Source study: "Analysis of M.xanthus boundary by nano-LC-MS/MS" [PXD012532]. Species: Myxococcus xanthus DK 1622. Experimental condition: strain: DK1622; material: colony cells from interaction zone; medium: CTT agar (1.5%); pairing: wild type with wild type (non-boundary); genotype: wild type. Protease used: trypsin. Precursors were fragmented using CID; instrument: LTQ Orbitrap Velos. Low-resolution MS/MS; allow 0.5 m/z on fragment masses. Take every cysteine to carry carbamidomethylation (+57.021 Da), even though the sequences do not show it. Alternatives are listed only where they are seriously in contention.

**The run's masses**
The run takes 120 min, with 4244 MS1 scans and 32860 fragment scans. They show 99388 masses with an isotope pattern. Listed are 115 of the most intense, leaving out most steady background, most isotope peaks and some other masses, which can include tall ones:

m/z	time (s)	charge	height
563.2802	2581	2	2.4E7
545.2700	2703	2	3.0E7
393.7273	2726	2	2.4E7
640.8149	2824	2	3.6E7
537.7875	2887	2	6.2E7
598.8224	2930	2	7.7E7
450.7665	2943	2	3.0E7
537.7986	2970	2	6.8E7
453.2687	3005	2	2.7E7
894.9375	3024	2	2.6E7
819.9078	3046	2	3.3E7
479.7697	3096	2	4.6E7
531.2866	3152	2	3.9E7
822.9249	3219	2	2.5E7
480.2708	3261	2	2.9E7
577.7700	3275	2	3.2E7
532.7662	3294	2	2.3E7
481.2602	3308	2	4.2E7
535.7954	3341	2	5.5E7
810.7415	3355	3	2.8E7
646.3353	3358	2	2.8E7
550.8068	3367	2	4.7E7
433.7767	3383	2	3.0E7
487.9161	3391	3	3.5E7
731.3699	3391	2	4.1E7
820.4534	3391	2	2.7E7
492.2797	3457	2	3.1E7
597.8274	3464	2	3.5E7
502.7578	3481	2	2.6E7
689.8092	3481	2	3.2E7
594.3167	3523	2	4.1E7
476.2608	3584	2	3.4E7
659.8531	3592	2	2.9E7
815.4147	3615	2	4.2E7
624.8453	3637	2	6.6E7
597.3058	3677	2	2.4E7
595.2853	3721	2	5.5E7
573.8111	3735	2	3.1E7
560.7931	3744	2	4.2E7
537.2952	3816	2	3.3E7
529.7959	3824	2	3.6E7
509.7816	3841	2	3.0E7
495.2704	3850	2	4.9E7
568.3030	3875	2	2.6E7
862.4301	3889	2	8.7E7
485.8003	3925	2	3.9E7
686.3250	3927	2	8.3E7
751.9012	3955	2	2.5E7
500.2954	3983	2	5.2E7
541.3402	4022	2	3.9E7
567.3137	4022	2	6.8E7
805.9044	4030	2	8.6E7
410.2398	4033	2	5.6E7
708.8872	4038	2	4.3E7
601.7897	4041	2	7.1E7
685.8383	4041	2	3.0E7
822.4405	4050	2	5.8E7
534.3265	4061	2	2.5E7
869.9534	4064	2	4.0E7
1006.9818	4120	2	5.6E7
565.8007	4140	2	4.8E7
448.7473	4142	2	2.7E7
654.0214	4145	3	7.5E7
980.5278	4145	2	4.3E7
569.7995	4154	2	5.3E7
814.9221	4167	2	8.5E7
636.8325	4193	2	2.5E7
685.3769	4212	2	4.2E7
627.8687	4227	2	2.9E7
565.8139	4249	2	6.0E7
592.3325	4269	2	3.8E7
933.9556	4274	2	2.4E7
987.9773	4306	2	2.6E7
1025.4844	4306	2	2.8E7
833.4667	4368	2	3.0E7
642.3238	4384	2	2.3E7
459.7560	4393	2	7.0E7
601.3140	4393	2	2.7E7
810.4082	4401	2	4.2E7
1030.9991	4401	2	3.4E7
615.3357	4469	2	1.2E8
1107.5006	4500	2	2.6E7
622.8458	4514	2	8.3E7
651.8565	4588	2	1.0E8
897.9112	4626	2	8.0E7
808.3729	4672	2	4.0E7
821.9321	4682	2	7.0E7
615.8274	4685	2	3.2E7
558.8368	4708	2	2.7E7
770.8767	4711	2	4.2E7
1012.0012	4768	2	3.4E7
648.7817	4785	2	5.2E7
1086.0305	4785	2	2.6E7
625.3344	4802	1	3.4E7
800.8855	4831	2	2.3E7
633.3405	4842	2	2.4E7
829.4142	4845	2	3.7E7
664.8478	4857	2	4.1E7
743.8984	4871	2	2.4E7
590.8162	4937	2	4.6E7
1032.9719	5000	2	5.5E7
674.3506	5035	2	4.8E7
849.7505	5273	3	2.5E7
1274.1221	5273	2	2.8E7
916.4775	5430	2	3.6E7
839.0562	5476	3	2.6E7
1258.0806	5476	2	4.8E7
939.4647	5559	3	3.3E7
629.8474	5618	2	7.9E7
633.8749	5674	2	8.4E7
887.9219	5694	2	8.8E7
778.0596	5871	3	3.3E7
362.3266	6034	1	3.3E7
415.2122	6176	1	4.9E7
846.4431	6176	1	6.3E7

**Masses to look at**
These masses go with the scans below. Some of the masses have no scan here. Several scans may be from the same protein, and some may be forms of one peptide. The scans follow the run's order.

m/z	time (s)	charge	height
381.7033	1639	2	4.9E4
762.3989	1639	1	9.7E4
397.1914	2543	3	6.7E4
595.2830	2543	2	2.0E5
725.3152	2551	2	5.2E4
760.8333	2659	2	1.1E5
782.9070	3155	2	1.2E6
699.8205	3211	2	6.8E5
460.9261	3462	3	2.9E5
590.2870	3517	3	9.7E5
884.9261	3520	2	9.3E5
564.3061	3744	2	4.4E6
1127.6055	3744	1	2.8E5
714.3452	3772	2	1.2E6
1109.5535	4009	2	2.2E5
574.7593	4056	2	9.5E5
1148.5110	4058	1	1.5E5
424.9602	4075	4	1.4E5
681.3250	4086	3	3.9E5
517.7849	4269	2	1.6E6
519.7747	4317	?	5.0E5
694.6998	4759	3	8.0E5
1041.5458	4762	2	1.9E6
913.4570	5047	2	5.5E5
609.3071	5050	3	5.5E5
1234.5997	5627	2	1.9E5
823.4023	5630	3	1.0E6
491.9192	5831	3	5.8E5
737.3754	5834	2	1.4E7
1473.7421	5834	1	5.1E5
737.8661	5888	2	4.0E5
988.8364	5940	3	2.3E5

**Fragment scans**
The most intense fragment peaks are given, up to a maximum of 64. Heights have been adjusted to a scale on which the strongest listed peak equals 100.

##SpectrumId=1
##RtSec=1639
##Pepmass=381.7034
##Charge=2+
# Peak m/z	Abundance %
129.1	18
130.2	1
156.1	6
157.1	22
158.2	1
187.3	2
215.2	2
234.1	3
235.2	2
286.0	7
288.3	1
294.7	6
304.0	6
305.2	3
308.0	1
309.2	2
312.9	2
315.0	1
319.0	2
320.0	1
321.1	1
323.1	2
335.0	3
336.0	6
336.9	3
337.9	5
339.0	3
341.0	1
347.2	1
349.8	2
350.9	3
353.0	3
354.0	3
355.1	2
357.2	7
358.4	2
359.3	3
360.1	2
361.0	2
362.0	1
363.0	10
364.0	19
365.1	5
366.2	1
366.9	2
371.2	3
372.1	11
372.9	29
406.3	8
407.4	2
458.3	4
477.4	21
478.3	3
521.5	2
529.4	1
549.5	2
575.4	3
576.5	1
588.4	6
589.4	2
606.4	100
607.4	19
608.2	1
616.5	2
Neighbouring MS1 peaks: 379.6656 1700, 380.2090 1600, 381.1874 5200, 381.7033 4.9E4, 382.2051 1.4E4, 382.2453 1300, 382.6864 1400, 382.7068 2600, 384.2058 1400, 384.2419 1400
Top candidate: GVEATASK (confidence 99%)
From: TonB-dependent receptor (MXAN_6911, Q1CX48)
Assignments: 606.4: y6, 372.9: precursor-H2O²⁺, 157.1: b2, 477.4: y5, 607.4: y6 isotope, 129.1: a2 or y1-H2O, 406.3: y4, 357.2: b4, 458.3: b5, 305.2: y3, 478.3: y5 isotope, 234.1: y2, 358.4: b4 isotope, 407.4: y4 isotope

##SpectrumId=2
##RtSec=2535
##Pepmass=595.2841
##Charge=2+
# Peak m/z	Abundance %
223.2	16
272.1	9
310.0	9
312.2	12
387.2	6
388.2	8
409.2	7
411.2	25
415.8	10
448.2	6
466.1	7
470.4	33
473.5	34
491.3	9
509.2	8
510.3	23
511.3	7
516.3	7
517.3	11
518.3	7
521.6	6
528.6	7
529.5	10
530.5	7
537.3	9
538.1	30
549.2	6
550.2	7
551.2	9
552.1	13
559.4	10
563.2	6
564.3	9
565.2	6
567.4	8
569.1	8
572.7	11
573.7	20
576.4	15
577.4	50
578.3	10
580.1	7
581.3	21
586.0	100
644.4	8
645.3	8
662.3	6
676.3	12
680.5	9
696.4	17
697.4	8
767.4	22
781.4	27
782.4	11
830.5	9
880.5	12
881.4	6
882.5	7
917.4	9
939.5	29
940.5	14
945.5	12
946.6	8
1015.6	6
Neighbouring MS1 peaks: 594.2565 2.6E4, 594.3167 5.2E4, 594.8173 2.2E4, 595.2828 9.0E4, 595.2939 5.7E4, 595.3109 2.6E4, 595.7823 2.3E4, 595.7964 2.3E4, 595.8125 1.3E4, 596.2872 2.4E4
Top candidate: SYGDADAVVHR (confidence 99%)
From: TonB-dependent receptor (MXAN_6911, Q1CX48)
Assignments: 586.0: precursor-H2O²⁺, 470.4: y9²⁺, 939.5: y9, 411.2: y3, 510.3: y4, 767.4: y7, 581.3: y5, 696.4: y6, 223.2: a2, 940.5: y9 isotope, 312.2: y2, 564.3: y5-NH3, 697.4: y6 isotope, 511.3: y4 isotope, 882.5: y8, 466.1: a5, 662.3: b7-H2O

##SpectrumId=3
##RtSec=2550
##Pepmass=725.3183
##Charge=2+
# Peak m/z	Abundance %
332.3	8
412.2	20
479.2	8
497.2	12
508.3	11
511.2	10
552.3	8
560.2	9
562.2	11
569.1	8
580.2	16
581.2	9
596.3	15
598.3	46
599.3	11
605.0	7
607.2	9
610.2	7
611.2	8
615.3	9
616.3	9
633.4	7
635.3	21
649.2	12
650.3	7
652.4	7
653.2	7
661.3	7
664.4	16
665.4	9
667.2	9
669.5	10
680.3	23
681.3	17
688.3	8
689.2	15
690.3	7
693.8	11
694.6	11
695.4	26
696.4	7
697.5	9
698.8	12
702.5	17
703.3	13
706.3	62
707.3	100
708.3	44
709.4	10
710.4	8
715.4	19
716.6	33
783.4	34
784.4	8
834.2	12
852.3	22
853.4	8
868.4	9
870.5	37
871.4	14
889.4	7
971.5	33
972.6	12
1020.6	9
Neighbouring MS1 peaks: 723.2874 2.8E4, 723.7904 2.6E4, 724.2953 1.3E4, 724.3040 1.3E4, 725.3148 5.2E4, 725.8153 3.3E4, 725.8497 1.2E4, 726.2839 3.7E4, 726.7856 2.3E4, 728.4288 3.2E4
Top candidate: SDEFTSGGASVHQQ (confidence 99%)
From: TonB-dependent receptor (MXAN_6911, Q1CX48)
Assignments: 706.3: b7-H2O, 598.3: y5, 870.5: y9, 783.4: y8, 971.5: y10, 716.6: precursor-H2O²⁺, 852.3: b9, 412.2: y3, 580.2: b5, 871.4: y9 isotope, 649.2: b6-H2O, 972.6: y10 isotope, 562.2: b5-H2O, 599.3: y5 isotope, 511.2: y4, 669.5: y6, 667.2: b6, 552.3: a5, 784.4: y8 isotope, 479.2: b4, 652.4: y6-NH3

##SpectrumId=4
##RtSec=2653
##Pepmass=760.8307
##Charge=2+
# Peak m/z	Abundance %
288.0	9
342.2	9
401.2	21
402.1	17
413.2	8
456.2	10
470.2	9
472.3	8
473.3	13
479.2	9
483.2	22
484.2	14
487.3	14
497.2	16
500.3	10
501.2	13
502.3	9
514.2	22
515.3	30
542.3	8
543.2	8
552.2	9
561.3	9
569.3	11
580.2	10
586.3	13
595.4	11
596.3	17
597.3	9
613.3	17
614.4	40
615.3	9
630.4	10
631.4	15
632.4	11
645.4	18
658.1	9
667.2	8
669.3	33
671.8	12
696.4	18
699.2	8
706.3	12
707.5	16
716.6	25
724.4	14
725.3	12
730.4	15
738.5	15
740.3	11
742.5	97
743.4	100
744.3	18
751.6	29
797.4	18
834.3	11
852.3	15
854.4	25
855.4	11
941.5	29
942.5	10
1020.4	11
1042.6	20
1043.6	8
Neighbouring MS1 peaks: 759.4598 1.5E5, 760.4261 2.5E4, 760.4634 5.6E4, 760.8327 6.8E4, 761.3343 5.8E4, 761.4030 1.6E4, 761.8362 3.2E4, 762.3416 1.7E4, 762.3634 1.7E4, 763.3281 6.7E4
Against scan 3, the neutral mass is about 71.02 Da heavier. The peaks in common include scan 3's b4, b5, b6 and b9. Shifted by that mass: that scan's y3 to 483.2 (y4 here), y5 to 669.3 (y6 here), y6 to 740.3 (y7 here), y8 to 854.4 (y9 here), y9 to 941.5 (y10 here).
Top candidate: SDEFTSGGASVHQQA (confidence 99%)
From: TonB-dependent receptor (MXAN_6911, Q1CX48)
Assignments: 669.3: y6, 941.5: y10, 854.4: y9, 483.2: y4, 1042.6: y11, 797.4: y8, 852.3: b9, 724.4: b7, 706.3: b7-H2O, 595.4: y12²⁺, 834.3: b9-H2O, 855.4: y9 isotope, 740.3: y7, 580.2: b5, 942.5: y10 isotope, 552.2: a5, 479.2: b4, 667.2: b6, 1043.6: y11 isotope

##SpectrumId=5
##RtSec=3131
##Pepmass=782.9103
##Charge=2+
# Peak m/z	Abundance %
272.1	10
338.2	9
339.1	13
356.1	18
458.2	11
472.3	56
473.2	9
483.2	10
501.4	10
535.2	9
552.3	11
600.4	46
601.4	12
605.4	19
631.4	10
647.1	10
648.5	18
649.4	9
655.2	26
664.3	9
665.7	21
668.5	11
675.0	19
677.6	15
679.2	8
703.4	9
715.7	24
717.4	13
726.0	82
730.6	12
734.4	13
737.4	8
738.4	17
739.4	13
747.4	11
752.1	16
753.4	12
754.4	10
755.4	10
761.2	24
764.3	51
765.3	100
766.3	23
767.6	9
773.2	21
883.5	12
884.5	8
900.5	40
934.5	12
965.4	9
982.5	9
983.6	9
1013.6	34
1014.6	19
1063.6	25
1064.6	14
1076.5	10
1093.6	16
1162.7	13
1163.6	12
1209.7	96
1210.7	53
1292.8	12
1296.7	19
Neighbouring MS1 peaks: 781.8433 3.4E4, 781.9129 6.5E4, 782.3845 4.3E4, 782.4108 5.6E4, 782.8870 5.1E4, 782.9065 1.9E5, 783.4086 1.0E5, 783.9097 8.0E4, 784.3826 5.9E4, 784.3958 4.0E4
Top candidate: NPGSPVLNADGAPVTR (confidence 99%)
From: TonB-dependent receptor (MXAN_6911, Q1CX48)
Assignments: 1209.7: y12, 726.0: y15²⁺, 472.3: y4, 1210.7: y12 isotope, 600.4: y6, 900.5: y9, 1013.6: y10, 605.4: y12²⁺, 1296.7: y13, 1014.6: y10 isotope, 356.1: b4, 648.5: b7-NH3, 1093.6: b12, 677.6: y14²⁺, 339.1: b4-NH3, 883.5: y9-NH3, 601.4: y6 isotope, 552.3: b6, 1076.5: b12-NH3, 649.4: b7-NH3 isotope, 473.2: y4 isotope, 535.2: b6-NH3, 338.2: b4-H2O, 965.4: b10, 884.5: y9-NH3 isotope

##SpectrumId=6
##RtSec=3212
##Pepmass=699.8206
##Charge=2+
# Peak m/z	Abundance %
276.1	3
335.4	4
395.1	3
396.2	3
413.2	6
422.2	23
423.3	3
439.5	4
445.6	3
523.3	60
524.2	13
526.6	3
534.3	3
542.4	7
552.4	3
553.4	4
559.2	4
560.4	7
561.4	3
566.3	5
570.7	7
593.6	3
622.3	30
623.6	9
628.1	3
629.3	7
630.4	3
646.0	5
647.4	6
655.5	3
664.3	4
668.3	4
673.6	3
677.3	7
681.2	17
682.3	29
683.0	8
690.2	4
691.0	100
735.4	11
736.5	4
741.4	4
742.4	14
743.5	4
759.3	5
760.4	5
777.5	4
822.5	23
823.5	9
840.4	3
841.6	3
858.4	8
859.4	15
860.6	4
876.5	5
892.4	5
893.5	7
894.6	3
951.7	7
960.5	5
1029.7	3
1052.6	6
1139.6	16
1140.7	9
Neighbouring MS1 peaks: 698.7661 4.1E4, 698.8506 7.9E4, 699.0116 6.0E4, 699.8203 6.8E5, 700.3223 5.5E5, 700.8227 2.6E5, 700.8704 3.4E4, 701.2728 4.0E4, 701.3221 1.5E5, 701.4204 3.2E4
Top candidate: QMSTESLVTSCR (confidence 99%)
From: TonB-dependent receptor (MXAN_6911, Q1CX48)
Assignments: 691.0: precursor-H2O²⁺, 523.3: y4, 622.3: y5, 422.2: y3, 822.5: y7, 1139.6: y10, 859.4: b8-NH3, 524.2: y4 isotope, 735.4: y6, 1140.7: y10 isotope, 823.5: y7 isotope, 858.4: b8-H2O, 1052.6: y9, 960.5: b9-NH3, 876.5: b8, 760.4: b7-NH3, 759.3: b7-H2O, 664.3: b6, 777.5: b7, 736.5: y6 isotope, 559.2: b5-H2O, 860.6: b8-NH3 isotope, 423.3: y3 isotope

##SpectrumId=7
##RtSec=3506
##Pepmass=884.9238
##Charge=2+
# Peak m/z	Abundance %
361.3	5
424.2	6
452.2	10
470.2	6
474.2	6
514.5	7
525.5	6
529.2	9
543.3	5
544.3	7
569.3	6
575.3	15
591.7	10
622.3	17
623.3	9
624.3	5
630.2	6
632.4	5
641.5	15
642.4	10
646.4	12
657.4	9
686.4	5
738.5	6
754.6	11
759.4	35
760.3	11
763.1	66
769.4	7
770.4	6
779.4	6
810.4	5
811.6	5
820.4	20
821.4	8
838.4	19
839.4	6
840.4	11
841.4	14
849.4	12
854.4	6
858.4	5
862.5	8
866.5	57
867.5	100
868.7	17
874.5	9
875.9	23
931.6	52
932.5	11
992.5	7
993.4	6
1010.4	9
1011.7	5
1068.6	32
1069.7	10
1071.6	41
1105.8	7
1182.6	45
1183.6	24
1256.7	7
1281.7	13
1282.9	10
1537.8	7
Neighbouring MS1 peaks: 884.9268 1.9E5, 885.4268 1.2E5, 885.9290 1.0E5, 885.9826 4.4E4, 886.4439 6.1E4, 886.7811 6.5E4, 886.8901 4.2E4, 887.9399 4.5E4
Top candidate: EDGSVVNHGDLATLEGR (confidence 99%)
From: TonB-dependent receptor (MXAN_6911, Q1CX48)
Assignments: 867.5: a9, 763.1: y15²⁺, 931.6: y9, 1182.6: y11, 759.4: y7, 1068.6: y10, 1183.6: y11 isotope, 875.9: precursor-H2O²⁺, 820.4: b8-H2O or y16²⁺, 838.4: b8, 641.5: y12²⁺, 575.3: y5, 1281.7: y12, 646.4: y6, 760.3: y7 isotope, 932.5: y9 isotope, 1069.7: y10 isotope, 1282.9: y12 isotope, 591.7: y11²⁺, 874.5: y8, 1010.4: b10, 769.4: b15²⁺, 992.5: b10-H2O, 1537.8: b15, 474.2: y4, 569.3: b6-H2O, 839.4: b8 isotope, 470.2: b5-H2O, 810.4: a8, 361.3: y3, 632.4: y12-H2O²⁺

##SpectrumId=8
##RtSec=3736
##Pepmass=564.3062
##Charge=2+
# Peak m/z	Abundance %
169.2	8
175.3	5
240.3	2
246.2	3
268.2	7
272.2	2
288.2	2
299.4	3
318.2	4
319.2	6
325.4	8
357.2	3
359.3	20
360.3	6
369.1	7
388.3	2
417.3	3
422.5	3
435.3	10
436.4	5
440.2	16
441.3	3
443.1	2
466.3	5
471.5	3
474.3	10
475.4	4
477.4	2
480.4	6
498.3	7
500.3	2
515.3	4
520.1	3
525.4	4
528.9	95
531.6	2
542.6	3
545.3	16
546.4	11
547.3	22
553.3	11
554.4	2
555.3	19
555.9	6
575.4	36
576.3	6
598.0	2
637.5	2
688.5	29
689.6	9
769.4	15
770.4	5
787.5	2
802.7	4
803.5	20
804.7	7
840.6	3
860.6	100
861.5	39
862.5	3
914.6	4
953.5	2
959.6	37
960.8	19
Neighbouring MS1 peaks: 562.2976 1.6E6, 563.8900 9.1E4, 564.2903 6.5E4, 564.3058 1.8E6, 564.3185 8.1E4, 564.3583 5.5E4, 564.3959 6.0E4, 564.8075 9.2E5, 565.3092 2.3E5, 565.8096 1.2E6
Top candidate: APVGDLTDAIR (confidence 99%)
From: TonB-dependent receptor (MXAN_6911, Q1CX48)
Assignments: 860.6: y8, 528.9: y10²⁺, 861.5: y8 isotope, 959.6: y9, 575.4: y5, 688.5: y6, 359.3: y3, 803.5: y7, 555.3: precursor-H2O²⁺, 960.8: y9 isotope, 440.2: b5, 769.4: b8, 553.3: b6, 474.3: y4, 689.6: y6 isotope, 325.4: b4, 169.2: b2, 268.2: b3, 804.7: y7 isotope, 360.3: y3 isotope, 576.3: y5 isotope, 175.3: y1, 770.4: b8 isotope, 475.4: y4 isotope, 441.3: b5 isotope, 840.6: b9, 953.5: b10, 554.4: b6 isotope, 240.3: a3

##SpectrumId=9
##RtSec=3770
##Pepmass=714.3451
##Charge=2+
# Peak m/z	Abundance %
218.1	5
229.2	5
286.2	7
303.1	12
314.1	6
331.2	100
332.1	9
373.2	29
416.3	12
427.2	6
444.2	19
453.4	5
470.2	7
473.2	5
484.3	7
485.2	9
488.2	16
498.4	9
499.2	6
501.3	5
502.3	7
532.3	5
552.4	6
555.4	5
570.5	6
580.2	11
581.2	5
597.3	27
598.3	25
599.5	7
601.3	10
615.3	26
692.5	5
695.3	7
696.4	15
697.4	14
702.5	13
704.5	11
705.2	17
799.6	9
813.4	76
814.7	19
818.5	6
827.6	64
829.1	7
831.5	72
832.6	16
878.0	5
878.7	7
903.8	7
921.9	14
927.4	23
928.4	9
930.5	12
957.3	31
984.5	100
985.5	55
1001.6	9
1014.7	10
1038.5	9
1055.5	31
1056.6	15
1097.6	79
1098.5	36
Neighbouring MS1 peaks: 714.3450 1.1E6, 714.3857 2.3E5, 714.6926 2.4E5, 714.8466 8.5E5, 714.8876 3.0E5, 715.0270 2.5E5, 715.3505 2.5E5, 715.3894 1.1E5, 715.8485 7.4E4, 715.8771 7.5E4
Top candidate: CGIIGNPDLDPEK (confidence 99%)
From: TonB-dependent receptor (MXAN_6911, Q1CX48)
Assignments: 984.5: y9, 331.2: b3, 1097.6: y10, 813.4: y7, 985.5: y9 isotope, 1098.5: y10 isotope, 1055.5: b10, 373.2: y3, 597.3: b6-H2O, 615.3: b6, 927.4: y8, 444.2: b4, 705.2: precursor-H2O²⁺, 488.2: y4, 1056.6: b10 isotope, 303.1: a3, 416.3: a4, 601.3: y5, 928.4: y8 isotope, 1038.5: b10-NH3, 695.3: b7-NH3, 470.2: y4-H2O, 427.2: b4-NH3, 314.1: b3-NH3, 501.3: b5, 218.1: b2, 473.2: a5

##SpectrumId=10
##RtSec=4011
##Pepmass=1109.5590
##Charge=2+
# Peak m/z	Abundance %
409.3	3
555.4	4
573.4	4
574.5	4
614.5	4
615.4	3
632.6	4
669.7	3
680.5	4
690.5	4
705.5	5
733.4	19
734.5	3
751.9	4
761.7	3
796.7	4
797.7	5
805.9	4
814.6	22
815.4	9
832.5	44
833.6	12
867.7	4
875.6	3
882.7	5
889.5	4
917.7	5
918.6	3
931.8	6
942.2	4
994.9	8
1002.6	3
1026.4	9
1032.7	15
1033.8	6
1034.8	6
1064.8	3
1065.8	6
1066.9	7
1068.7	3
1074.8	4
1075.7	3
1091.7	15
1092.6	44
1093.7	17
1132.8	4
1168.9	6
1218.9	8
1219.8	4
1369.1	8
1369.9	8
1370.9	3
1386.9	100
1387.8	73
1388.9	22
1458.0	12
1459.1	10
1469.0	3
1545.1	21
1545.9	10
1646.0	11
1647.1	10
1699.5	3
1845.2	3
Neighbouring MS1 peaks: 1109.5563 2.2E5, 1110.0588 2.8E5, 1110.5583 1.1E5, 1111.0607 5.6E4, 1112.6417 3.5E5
Top candidate: TEQDVTSAPASVTVVTQEDLK (confidence 99%)
From: TonB-dependent receptor (MXAN_6911, Q1CX48)
Assignments: 1386.9: y13, 1387.8: y13 isotope, 832.5: b8 or y7, 814.6: b8-H2O or y7-H2O, 1545.1: y15, 733.4: y6, 1032.7: y9, 1458.0: y14, 1646.0: y16, 1459.1: y14 isotope, 1647.1: y16 isotope, 1545.9: y15 isotope, 1218.9: y11, 994.9: y19²⁺, 1033.8: y9 isotope, 931.8: y8, 555.4: b5-H2O, 632.6: y5, 573.4: b5, 614.5: y5-H2O, 1219.8: y11 isotope, 1469.0: b15-NH3, 734.5: y6 isotope

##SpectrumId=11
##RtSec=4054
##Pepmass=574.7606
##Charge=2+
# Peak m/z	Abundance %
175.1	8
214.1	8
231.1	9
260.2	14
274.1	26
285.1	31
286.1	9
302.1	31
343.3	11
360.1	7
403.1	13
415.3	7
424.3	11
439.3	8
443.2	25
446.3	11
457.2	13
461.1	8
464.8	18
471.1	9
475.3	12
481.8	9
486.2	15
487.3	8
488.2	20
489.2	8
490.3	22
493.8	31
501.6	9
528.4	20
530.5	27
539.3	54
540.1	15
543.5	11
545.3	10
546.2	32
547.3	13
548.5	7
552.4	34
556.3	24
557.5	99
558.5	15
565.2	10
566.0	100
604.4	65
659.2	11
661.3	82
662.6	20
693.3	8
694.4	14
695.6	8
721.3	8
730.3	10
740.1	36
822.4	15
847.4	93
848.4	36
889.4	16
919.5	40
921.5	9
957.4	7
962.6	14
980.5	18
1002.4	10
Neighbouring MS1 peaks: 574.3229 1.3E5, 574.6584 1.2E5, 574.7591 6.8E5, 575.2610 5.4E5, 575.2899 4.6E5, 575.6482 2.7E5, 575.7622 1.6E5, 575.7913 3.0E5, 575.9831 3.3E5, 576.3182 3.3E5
Top candidate: WDWGNSEVR (confidence 99%)
From: TonB-dependent receptor (MXAN_6911, Q1CX48)
Assignments: 566.0: precursor-H2O²⁺, 847.4: y7, 661.3: y6, 604.4: y5, 848.4: y7 isotope, 302.1: b2, 274.1: a2 or y2, 490.3: y4, 488.2: b3, 962.6: y8, 403.1: y3, 424.3: y7²⁺, 659.2: b5, 545.3: b4, 481.8: y8²⁺, 175.1: y1, 489.2: b3 isotope, 415.3: y7-H2O²⁺, 957.4: b8-NH3

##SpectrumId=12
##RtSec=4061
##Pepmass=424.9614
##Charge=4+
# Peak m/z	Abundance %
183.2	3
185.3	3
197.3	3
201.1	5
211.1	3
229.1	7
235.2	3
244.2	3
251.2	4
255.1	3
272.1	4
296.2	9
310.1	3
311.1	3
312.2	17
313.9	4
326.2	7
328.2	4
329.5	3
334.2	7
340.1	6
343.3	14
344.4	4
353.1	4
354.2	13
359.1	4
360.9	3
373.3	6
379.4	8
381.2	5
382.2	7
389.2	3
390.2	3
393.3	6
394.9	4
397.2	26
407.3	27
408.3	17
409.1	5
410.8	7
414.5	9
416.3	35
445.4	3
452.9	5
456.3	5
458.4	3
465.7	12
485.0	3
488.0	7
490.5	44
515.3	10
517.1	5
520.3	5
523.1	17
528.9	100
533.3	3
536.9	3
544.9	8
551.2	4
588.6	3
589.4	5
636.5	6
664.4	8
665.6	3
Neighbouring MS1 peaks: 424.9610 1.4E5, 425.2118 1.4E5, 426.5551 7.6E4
Top candidate: LDNHENFGLHFTPR (confidence 99%)
From: TonB-dependent receptor (MXAN_6911, Q1CX48)
Assignments: 528.9: y13³⁺, 490.5: y12³⁺, 343.3: b3, 414.5: y7²⁺, 229.1: b2, 373.3: y3, 520.3: y4

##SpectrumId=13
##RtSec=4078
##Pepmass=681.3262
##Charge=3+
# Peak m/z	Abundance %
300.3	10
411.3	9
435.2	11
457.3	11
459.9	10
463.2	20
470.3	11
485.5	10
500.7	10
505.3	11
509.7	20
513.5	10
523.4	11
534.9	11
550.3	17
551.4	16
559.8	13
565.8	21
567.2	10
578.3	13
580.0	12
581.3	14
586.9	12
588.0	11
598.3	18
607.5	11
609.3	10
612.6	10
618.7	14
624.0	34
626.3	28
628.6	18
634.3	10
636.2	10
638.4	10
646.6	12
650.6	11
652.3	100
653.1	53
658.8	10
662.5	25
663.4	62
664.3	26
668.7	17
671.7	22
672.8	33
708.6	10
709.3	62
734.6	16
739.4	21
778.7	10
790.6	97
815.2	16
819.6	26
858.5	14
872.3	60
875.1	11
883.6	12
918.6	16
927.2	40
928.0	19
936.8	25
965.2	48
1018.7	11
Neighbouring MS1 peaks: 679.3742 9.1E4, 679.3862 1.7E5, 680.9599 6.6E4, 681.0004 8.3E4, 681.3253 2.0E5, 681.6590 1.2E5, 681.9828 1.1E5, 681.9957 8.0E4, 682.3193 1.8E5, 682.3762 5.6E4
Against scan 2, this peptide measures about 852.40 Da heavier. Shared peaks include scan 2's y3, y5 and y9²⁺.
Top candidate: IGEYYIGGSYGDADAVVHR (confidence 99%)
From: TonB-dependent receptor (MXAN_6911, Q1CX48)
Assignments: 652.3: y13²⁺, 790.6: y15²⁺, 709.3: y14²⁺, 872.3: y16²⁺, 965.2: y18²⁺, 624.0: y12²⁺, 626.3: b5, 936.8: y17²⁺, 739.4: b6, 463.2: b4, 581.3: y5, 470.3: y9²⁺, 300.3: b3, 638.4: b12²⁺, 411.3: y3

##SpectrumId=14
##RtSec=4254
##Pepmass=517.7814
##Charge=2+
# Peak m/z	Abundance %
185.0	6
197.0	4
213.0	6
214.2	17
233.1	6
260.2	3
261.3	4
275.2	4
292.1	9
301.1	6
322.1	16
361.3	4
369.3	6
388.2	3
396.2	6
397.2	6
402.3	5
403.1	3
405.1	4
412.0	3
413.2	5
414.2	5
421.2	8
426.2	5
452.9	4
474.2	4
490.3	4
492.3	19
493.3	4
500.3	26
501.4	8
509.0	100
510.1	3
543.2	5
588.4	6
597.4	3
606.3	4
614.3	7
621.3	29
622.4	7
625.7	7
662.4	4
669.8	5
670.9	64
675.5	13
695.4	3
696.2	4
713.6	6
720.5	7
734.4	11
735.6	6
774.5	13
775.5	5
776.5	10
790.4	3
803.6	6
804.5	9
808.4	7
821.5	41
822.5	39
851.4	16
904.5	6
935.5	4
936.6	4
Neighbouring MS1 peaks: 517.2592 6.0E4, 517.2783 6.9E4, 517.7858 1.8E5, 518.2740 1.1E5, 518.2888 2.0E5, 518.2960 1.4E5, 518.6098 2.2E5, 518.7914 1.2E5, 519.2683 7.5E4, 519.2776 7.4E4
Top candidate: VNSLEAVFR (confidence 99%)
From: TonB-dependent receptor (MXAN_6911, Q1CX48)
Assignments: 509.0: precursor-H2O²⁺, 821.5: y7, 621.3: y5, 492.3: y4, 214.2: b2, 322.1: y2, 734.4: y6, 804.5: y7-NH3, 421.2: y3, 622.4: y5 isotope, 614.3: b6, 301.1: b3, 397.2: b4-NH3, 396.2: b4-H2O, 543.2: b5, 935.5: y8, 493.3: y4 isotope, 696.2: b7-NH3, 197.0: b2-NH3, 695.4: b7-H2O

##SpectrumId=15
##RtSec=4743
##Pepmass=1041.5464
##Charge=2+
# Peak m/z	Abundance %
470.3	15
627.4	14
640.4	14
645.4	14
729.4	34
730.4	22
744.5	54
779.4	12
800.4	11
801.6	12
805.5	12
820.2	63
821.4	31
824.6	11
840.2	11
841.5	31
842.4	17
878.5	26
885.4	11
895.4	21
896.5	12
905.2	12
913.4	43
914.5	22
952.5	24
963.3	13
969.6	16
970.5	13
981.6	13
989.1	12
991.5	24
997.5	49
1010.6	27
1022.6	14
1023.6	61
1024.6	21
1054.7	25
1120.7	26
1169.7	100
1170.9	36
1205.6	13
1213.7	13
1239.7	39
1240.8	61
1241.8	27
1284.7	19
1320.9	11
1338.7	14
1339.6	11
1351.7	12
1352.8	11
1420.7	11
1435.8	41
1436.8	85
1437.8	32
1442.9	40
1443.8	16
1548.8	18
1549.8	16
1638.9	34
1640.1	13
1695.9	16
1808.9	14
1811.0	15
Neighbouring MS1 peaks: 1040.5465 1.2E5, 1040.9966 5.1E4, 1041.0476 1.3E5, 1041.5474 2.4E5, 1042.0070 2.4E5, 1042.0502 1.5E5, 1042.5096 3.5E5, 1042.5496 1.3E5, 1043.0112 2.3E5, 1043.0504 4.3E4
Top candidate: GTGVEPVGTDPGTGLPLYVPR (confidence 99%)
From: TonB-dependent receptor (MXAN_6911, Q1CX48)
Assignments: 1169.7: y11, 820.2: y16²⁺, 744.5: y6, 913.4: b10, 1435.8: b16, 1442.9: y14, 1170.9: y11 isotope, 1638.9: y16, 1010.6: b11, 1054.7: y10-H2O, 895.4: b10-H2O, 1284.7: y12, 1548.8: b17, 1443.8: y14 isotope, 1549.8: b17 isotope, 1811.0: b19, 640.4: b7, 1338.7: b15, 1640.1: y16 isotope, 896.5: b10-H2O isotope, 1339.6: b15 isotope

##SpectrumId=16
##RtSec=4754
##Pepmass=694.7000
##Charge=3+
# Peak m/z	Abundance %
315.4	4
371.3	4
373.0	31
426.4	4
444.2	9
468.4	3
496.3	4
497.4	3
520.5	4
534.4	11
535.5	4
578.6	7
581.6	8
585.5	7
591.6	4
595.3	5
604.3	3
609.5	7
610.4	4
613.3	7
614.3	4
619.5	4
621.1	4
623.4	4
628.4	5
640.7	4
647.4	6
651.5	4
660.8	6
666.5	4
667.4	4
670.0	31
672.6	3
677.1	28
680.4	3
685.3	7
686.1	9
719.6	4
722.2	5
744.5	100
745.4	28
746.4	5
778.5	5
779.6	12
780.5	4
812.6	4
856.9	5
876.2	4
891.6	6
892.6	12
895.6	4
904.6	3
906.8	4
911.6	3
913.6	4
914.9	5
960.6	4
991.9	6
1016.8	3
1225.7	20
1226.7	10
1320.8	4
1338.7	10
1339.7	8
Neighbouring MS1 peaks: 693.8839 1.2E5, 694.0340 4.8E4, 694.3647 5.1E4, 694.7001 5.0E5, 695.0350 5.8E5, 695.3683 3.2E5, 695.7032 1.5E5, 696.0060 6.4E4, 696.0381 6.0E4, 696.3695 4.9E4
The same neutral mass as scan 15, at another charge and at about the same time. Recurring here: that scan's b10, b15 and y6.
Top candidate: GTGVEPVGTDPGTGLPLYVPR (confidence 99%)
From: TonB-dependent receptor (MXAN_6911, Q1CX48)
Assignments: 744.5: y6, 670.0: b15²⁺, 373.0: y6²⁺, 745.4: y6 isotope, 1225.7: b14, 534.4: y4, 1226.7: b14 isotope, 1338.7: b15, 444.2: b5, 1339.7: b15 isotope, 613.3: b14²⁺, 585.5: y11²⁺, 647.4: y5, 722.2: y14²⁺, 535.5: y4 isotope, 371.3: y3, 913.6: b10

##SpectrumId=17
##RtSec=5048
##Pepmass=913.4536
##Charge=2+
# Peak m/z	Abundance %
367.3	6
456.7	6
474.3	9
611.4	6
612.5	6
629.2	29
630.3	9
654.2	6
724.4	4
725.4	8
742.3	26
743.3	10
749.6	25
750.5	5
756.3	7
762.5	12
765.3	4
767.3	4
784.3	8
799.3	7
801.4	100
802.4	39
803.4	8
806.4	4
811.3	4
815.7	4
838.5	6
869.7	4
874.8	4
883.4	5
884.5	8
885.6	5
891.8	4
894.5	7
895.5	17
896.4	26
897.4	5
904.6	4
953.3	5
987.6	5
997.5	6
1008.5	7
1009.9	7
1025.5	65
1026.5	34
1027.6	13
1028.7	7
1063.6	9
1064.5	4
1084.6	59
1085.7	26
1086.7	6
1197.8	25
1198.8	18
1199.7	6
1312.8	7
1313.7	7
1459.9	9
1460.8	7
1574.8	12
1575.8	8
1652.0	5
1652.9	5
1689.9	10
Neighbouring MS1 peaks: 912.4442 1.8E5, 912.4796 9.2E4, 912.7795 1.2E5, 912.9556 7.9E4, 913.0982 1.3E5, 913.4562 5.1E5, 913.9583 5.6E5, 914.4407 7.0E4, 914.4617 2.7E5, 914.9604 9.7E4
Top candidate: HNDFDIGLIPTEGIER (confidence 99%)
From: TonB-dependent receptor (MXAN_6911, Q1CX48)
Assignments: 801.4: y7, 1025.5: b9, 1084.6: y10, 802.4: y7 isotope, 1026.5: b9 isotope, 629.2: b5, 742.3: b6, 1085.7: y10 isotope, 1197.8: y11, 1198.8: y11 isotope, 895.5: b8-NH3, 1027.6: y9, 1574.8: y14, 743.3: b6 isotope, 630.3: b5 isotope, 474.3: y4, 1459.9: y13, 884.5: a8, 725.4: b6-NH3, 1575.8: y14 isotope, 799.3: b7, 1460.8: y13 isotope, 1312.8: y12, 1008.5: b9-NH3, 1313.7: y12 isotope, 1028.7: y9 isotope, 894.5: b8-H2O, 611.4: b5-H2O, 997.5: a9, 367.3: b3, 724.4: b6-H2O, 904.6: precursor-H2O²⁺

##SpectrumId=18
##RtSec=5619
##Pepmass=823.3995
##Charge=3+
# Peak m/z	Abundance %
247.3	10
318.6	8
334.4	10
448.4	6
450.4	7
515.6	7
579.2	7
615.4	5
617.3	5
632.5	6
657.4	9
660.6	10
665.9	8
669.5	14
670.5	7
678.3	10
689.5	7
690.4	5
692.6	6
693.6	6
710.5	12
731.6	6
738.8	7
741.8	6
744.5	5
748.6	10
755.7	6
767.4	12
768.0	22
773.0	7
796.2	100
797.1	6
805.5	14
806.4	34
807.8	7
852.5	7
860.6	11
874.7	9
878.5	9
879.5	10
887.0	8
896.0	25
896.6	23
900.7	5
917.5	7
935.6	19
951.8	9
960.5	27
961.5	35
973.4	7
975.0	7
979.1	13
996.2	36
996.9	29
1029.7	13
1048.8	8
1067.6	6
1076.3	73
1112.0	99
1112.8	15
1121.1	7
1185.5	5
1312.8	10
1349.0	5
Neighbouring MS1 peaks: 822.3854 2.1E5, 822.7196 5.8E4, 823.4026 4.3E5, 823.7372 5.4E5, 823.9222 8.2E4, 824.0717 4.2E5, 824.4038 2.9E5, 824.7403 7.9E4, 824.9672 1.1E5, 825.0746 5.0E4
Top candidate: VFACAESLGGVESLIEHPAIMTH (confidence 99%)
From: Cys/Met metabolism PLP-dependent enzyme (MXAN_2035, Q1DAQ9)
Assignments: 796.2: y15²⁺, 1112.0: y21²⁺, 1076.3: y20²⁺, 996.2: y19²⁺, 806.4: y7, 960.5: y18²⁺, 896.0: y17²⁺, 935.6: y8 or b9, 669.5: y6, 767.4: y14²⁺ or b15²⁺, 860.6: b8-H2O, 247.3: b2, 678.3: b6, 951.8: y18-H2O²⁺, 878.5: b8, 1048.8: y9, 689.5: y12²⁺, 670.5: y6 isotope, 852.5: y16²⁺, 450.4: a4, 1185.5: y22²⁺, 900.7: b17²⁺

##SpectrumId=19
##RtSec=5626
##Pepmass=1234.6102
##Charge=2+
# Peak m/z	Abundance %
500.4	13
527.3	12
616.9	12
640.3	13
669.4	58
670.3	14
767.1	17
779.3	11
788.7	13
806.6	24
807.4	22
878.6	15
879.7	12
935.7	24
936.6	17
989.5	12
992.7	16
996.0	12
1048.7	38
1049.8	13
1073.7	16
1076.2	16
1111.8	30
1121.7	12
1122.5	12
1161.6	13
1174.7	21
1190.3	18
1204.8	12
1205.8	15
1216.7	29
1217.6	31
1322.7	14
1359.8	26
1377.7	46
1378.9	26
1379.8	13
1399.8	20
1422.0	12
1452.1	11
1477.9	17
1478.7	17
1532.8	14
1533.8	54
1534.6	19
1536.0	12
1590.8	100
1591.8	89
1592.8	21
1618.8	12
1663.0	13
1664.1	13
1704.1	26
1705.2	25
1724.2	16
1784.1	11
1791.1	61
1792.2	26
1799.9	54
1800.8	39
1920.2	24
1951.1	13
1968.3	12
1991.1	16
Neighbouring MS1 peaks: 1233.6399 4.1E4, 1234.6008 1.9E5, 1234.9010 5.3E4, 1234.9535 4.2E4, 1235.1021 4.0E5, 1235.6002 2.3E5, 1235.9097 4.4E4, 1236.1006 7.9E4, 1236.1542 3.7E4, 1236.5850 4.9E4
Same neutral mass as scan 18, in a different charge state and at about the same time. Recurring here: that scan's b8, y6, y7, y9, y20²⁺ and y21²⁺.
Top candidate: VFACAESLGGVESLIEHPAIMTH (confidence 99%)
From: Cys/Met metabolism PLP-dependent enzyme (MXAN_2035, Q1DAQ9)
Assignments: 1590.8: y15, 1591.8: y15 isotope, 1791.1: y17, 669.4: y6, 1533.8: y14, 1799.9: b17, 1377.7: y12, 1800.8: b17 isotope, 1048.7: y9, 1111.8: y21²⁺, 1359.8: y12-H2O, 1704.1: y16, 1378.9: y12 isotope, 1792.2: y17 isotope, 1705.2: y16 isotope, 1920.2: y18, 806.6: y7, 935.7: y8 or b9, 1073.7: b11-H2O, 1076.2: y20²⁺, 1991.1: y19, 992.7: b10, 878.6: b8, 670.3: y6 isotope, 1664.1: b16 isotope, 1663.0: b16, 1049.8: y9 isotope, 1161.6: y10, 1968.3: b19

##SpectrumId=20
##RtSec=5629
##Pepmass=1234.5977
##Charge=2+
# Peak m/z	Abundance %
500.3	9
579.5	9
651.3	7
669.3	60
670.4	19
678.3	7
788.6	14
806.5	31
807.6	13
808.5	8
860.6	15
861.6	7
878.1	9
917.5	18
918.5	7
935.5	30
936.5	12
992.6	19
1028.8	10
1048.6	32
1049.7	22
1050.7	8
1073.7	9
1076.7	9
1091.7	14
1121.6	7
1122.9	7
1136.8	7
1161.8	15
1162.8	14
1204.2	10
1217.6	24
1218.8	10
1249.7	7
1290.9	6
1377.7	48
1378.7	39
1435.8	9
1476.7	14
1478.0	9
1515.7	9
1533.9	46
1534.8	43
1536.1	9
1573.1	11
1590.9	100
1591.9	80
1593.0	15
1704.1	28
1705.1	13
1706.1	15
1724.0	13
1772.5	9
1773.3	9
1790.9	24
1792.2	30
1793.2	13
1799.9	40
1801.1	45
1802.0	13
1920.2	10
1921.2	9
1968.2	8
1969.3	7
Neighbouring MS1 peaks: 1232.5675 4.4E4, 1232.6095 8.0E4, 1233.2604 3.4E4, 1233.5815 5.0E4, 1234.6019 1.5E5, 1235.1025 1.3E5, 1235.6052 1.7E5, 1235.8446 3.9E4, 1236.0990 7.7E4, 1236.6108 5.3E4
Same neutral mass as scan 18, in a different charge state and at about the same time. The peaks in common include that scan's b6, y6, y7 and y9.
Top candidate: VFACAESLGGVESLIEHPAIMTH (confidence 99%)
From: Cys/Met metabolism PLP-dependent enzyme (MXAN_2035, Q1DAQ9)
Assignments: 1590.9: y15, 1591.9: y15 isotope, 669.3: y6, 1377.7: y12, 1533.9: y14, 1801.1: b17 isotope, 1534.8: y14 isotope, 1799.9: b17, 1378.7: y12 isotope, 1048.6: y9, 806.5: y7, 935.5: y8 or b9, 1704.1: y16, 1790.9: y17, 1049.7: y9 isotope, 992.6: b10, 670.4: y6 isotope, 917.5: b9-H2O or y8-H2O, 860.6: b8-H2O, 1161.8: y10, 1091.7: b11, 788.6: y7-H2O, 1705.1: y16 isotope, 807.6: y7 isotope, 1920.2: y18, 1921.2: y18 isotope, 1073.7: b11-H2O, 1968.2: b19, 1969.3: b19 isotope, 861.6: b8-H2O isotope, 678.3: b6

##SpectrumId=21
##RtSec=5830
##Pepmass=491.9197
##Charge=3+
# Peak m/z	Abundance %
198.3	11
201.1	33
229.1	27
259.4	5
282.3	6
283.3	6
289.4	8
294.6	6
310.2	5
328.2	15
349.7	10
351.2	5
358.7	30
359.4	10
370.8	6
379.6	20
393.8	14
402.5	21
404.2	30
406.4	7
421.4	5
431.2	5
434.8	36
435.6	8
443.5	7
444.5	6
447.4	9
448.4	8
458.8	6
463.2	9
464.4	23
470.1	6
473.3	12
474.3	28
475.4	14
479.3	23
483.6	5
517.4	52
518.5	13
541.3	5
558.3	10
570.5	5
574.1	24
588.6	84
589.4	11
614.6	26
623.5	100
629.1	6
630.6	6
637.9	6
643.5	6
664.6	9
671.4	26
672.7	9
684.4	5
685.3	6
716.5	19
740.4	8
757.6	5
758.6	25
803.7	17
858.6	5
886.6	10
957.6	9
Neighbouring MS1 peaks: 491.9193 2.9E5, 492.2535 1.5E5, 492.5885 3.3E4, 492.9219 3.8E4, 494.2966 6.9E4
Top candidate: DLVDDLSQALDAAK (confidence 99%)
From: Cys/Met metabolism PLP-dependent enzyme (MXAN_2035, Q1DAQ9)
Assignments: 623.5: y12²⁺, 588.6: y6, 517.4: y5, 434.8: b8-H2O²⁺, 201.1: a2, 404.2: y4, 358.7: y7²⁺, 229.1: b2, 671.4: b6, 614.6: y12-H2O²⁺, 758.6: b7, 574.1: y11²⁺, 479.3: b9²⁺, 402.5: y8²⁺, 379.6: b7²⁺, 716.5: y7, 328.2: b3, 518.5: y5 isotope, 589.4: y6 isotope, 886.6: b8, 558.3: b5, 957.6: b9, 664.6: b13²⁺, 740.4: b7-H2O, 289.4: y3, 458.8: y9²⁺, 370.8: b7-H2O²⁺, 629.1: b12²⁺, 310.2: b3-H2O, 259.4: y5²⁺, 570.5: y6-H2O

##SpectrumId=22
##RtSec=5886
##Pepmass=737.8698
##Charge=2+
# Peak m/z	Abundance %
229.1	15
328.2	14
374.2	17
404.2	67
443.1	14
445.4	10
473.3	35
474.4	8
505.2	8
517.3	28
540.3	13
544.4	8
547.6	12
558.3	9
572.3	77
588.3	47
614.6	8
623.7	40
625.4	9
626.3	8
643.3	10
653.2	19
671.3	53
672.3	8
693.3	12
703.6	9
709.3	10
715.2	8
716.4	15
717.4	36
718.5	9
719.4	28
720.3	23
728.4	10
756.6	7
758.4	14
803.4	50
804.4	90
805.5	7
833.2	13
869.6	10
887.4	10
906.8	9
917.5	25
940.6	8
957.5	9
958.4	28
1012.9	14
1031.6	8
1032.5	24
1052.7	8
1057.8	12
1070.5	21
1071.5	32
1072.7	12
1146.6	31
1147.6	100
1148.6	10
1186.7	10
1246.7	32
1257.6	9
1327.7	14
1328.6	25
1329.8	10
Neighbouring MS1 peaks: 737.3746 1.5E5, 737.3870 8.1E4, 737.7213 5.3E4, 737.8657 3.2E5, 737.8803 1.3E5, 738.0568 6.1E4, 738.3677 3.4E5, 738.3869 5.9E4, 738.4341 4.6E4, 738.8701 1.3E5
Relative to scan 21, the neutral mass is about 0.99 Da heavier. Recurring here: scan 21's b3, b5, b6, b7, y4, y5, y6 and y12²⁺.
Top candidate: DLVDDLSQ[Deamidated]ALDAAK (confidence 99%)
From: Cys/Met metabolism PLP-dependent enzyme (MXAN_2035, Q1DAQ9)
Assignments: 1147.6: y11, 804.4: y8, 404.2: y4, 671.3: b6, 588.3: y6, 623.7: y12²⁺, 717.4: y7, 1246.7: y12, 1071.5: b10, 517.3: y5, 958.4: b9, 917.5: y9, 1328.6: b13, 1032.5: y10, 229.1: b2, 443.1: b4, 328.2: b3, 758.4: b7, 540.3: b5-H2O, 1329.8: b13 isotope, 643.3: a6, 887.4: b8, 1148.6: y11 isotope, 1186.7: b11, 718.5: y7 isotope, 1257.6: b12, 558.3: b5, 940.6: b9-H2O, 672.3: b6 isotope, 805.5: y8 isotope

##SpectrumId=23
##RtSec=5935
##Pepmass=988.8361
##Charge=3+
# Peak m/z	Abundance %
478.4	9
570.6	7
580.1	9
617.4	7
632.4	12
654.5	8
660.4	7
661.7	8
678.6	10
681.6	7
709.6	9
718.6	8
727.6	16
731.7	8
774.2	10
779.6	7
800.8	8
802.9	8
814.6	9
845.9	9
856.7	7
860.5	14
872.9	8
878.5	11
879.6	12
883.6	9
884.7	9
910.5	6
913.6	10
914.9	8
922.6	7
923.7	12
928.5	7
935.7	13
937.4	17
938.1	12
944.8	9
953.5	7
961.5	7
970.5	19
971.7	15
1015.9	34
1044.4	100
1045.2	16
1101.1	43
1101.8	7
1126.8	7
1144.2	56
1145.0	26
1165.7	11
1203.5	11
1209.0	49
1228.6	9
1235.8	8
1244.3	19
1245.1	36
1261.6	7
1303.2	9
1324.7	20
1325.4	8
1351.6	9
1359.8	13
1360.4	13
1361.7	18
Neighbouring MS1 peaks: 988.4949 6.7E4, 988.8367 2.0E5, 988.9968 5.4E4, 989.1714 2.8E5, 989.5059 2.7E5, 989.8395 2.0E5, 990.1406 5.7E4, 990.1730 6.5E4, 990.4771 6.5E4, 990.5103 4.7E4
Relative to scan 19, this peptide measures about 496.28 Da heavier. Recurring here: scan 19's b8. Shifted by that mass, divided by the ion's charge: that scan's y6 to 1165.7 (y11 here), y20²⁺ to 1324.7 (y25²⁺ here), y21²⁺ to 1359.8 (y26²⁺ here).
Top candidate: VFACAESLGGVESLIEHPAIMTHASIPK (confidence 99%)
From: Cys/Met metabolism PLP-dependent enzyme (MXAN_2035, Q1DAQ9)
Assignments: 1044.4: y20²⁺, 1144.2: y22²⁺, 1209.0: y23²⁺, 1015.9: y19²⁺, 1324.7: y25²⁺, 1244.3: y24²⁺, 1361.7: b26²⁺, 937.4: y17²⁺, 860.5: b8-H2O, 1359.8: y26²⁺, 878.5: b8, 1165.7: y11, 884.7: y8, 478.4: b4, 872.9: y16²⁺, 660.4: b6-H2O, 928.5: y17-H2O²⁺

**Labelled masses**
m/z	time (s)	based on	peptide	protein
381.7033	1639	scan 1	GVEATASK	TonB-dependent receptor (Q1CX48)
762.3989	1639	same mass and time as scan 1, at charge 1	GVEATASK	TonB-dependent receptor (Q1CX48)
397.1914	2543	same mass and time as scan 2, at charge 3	SYGDADAVVHR	TonB-dependent receptor (Q1CX48)
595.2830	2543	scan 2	SYGDADAVVHR	TonB-dependent receptor (Q1CX48)
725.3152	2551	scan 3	SDEFTSGGASVHQQ	TonB-dependent receptor (Q1CX48)
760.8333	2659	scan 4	SDEFTSGGASVHQQA	TonB-dependent receptor (Q1CX48)
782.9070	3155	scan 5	NPGSPVLNADGAPVTR	TonB-dependent receptor (Q1CX48)
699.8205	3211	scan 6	QMSTESLVTSCR	TonB-dependent receptor (Q1CX48)
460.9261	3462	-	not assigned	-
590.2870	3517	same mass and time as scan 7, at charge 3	EDGSVVNHGDLATLEGR	TonB-dependent receptor (Q1CX48)
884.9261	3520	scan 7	EDGSVVNHGDLATLEGR	TonB-dependent receptor (Q1CX48)
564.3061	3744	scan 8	APVGDLTDAIR	TonB-dependent receptor (Q1CX48)
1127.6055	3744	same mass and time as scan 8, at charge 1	APVGDLTDAIR	TonB-dependent receptor (Q1CX48)
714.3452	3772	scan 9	CGIIGNPDLDPEK	TonB-dependent receptor (Q1CX48)
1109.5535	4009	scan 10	TEQDVTSAPASVTVVTQEDLK	TonB-dependent receptor (Q1CX48)
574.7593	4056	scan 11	WDWGNSEVR	TonB-dependent receptor (Q1CX48)
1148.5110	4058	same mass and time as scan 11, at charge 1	WDWGNSEVR	TonB-dependent receptor (Q1CX48)
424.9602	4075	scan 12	LDNHENFGLHFTPR	TonB-dependent receptor (Q1CX48)
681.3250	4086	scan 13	IGEYYIGGSYGDADAVVHR	TonB-dependent receptor (Q1CX48)
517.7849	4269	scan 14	VNSLEAVFR	TonB-dependent receptor (Q1CX48)
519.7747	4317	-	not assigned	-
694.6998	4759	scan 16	GTGVEPVGTDPGTGLPLYVPR	TonB-dependent receptor (Q1CX48)
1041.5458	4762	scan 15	GTGVEPVGTDPGTGLPLYVPR	TonB-dependent receptor (Q1CX48)
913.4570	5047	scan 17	HNDFDIGLIPTEGIER	TonB-dependent receptor (Q1CX48)
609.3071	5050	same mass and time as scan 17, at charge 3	HNDFDIGLIPTEGIER	TonB-dependent receptor (Q1CX48)
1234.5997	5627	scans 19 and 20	VFACAESLGGVESLIEHPAIMTH	Cys/Met metabolism PLP-dependent enzyme (Q1DAQ9)
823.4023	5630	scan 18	VFACAESLGGVESLIEHPAIMTH	Cys/Met metabolism PLP-dependent enzyme (Q1DAQ9)
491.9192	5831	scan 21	DLVDDLSQALDAAK	Cys/Met metabolism PLP-dependent enzyme (Q1DAQ9)
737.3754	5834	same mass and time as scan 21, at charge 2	DLVDDLSQALDAAK	Cys/Met metabolism PLP-dependent enzyme (Q1DAQ9)
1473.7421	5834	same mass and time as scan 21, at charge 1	DLVDDLSQALDAAK	Cys/Met metabolism PLP-dependent enzyme (Q1DAQ9)
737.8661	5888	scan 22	DLVDDLSQ[Deamidated]ALDAAK	Cys/Met metabolism PLP-dependent enzyme (Q1DAQ9)
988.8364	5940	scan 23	VFACAESLGGVESLIEHPAIMTHASIPK	Cys/Met metabolism PLP-dependent enzyme (Q1DAQ9)

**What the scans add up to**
- Scans 1, 2, 3, 4, 5, 6, 7, 8, 9, 10, 11, 12, 13, 14, 15, 16 and 17: 16 peptides of TonB-dependent receptor (MXAN_6911, Q1CX48). These scans cover residues 47-67, 69-79, 115-139, 225-257, 288-306, 317-325, 371-385, 406-419, 447-458, 461-473, 508-528 and 537-544 of its 664 residues.
- Scans 18, 19, 20, 21, 22 and 23: 3 peptides of Cys/Met metabolism PLP-dependent enzyme (MXAN_2035, Q1DAQ9). These scans cover residues 317-344 and 368-381 of its 381 residues.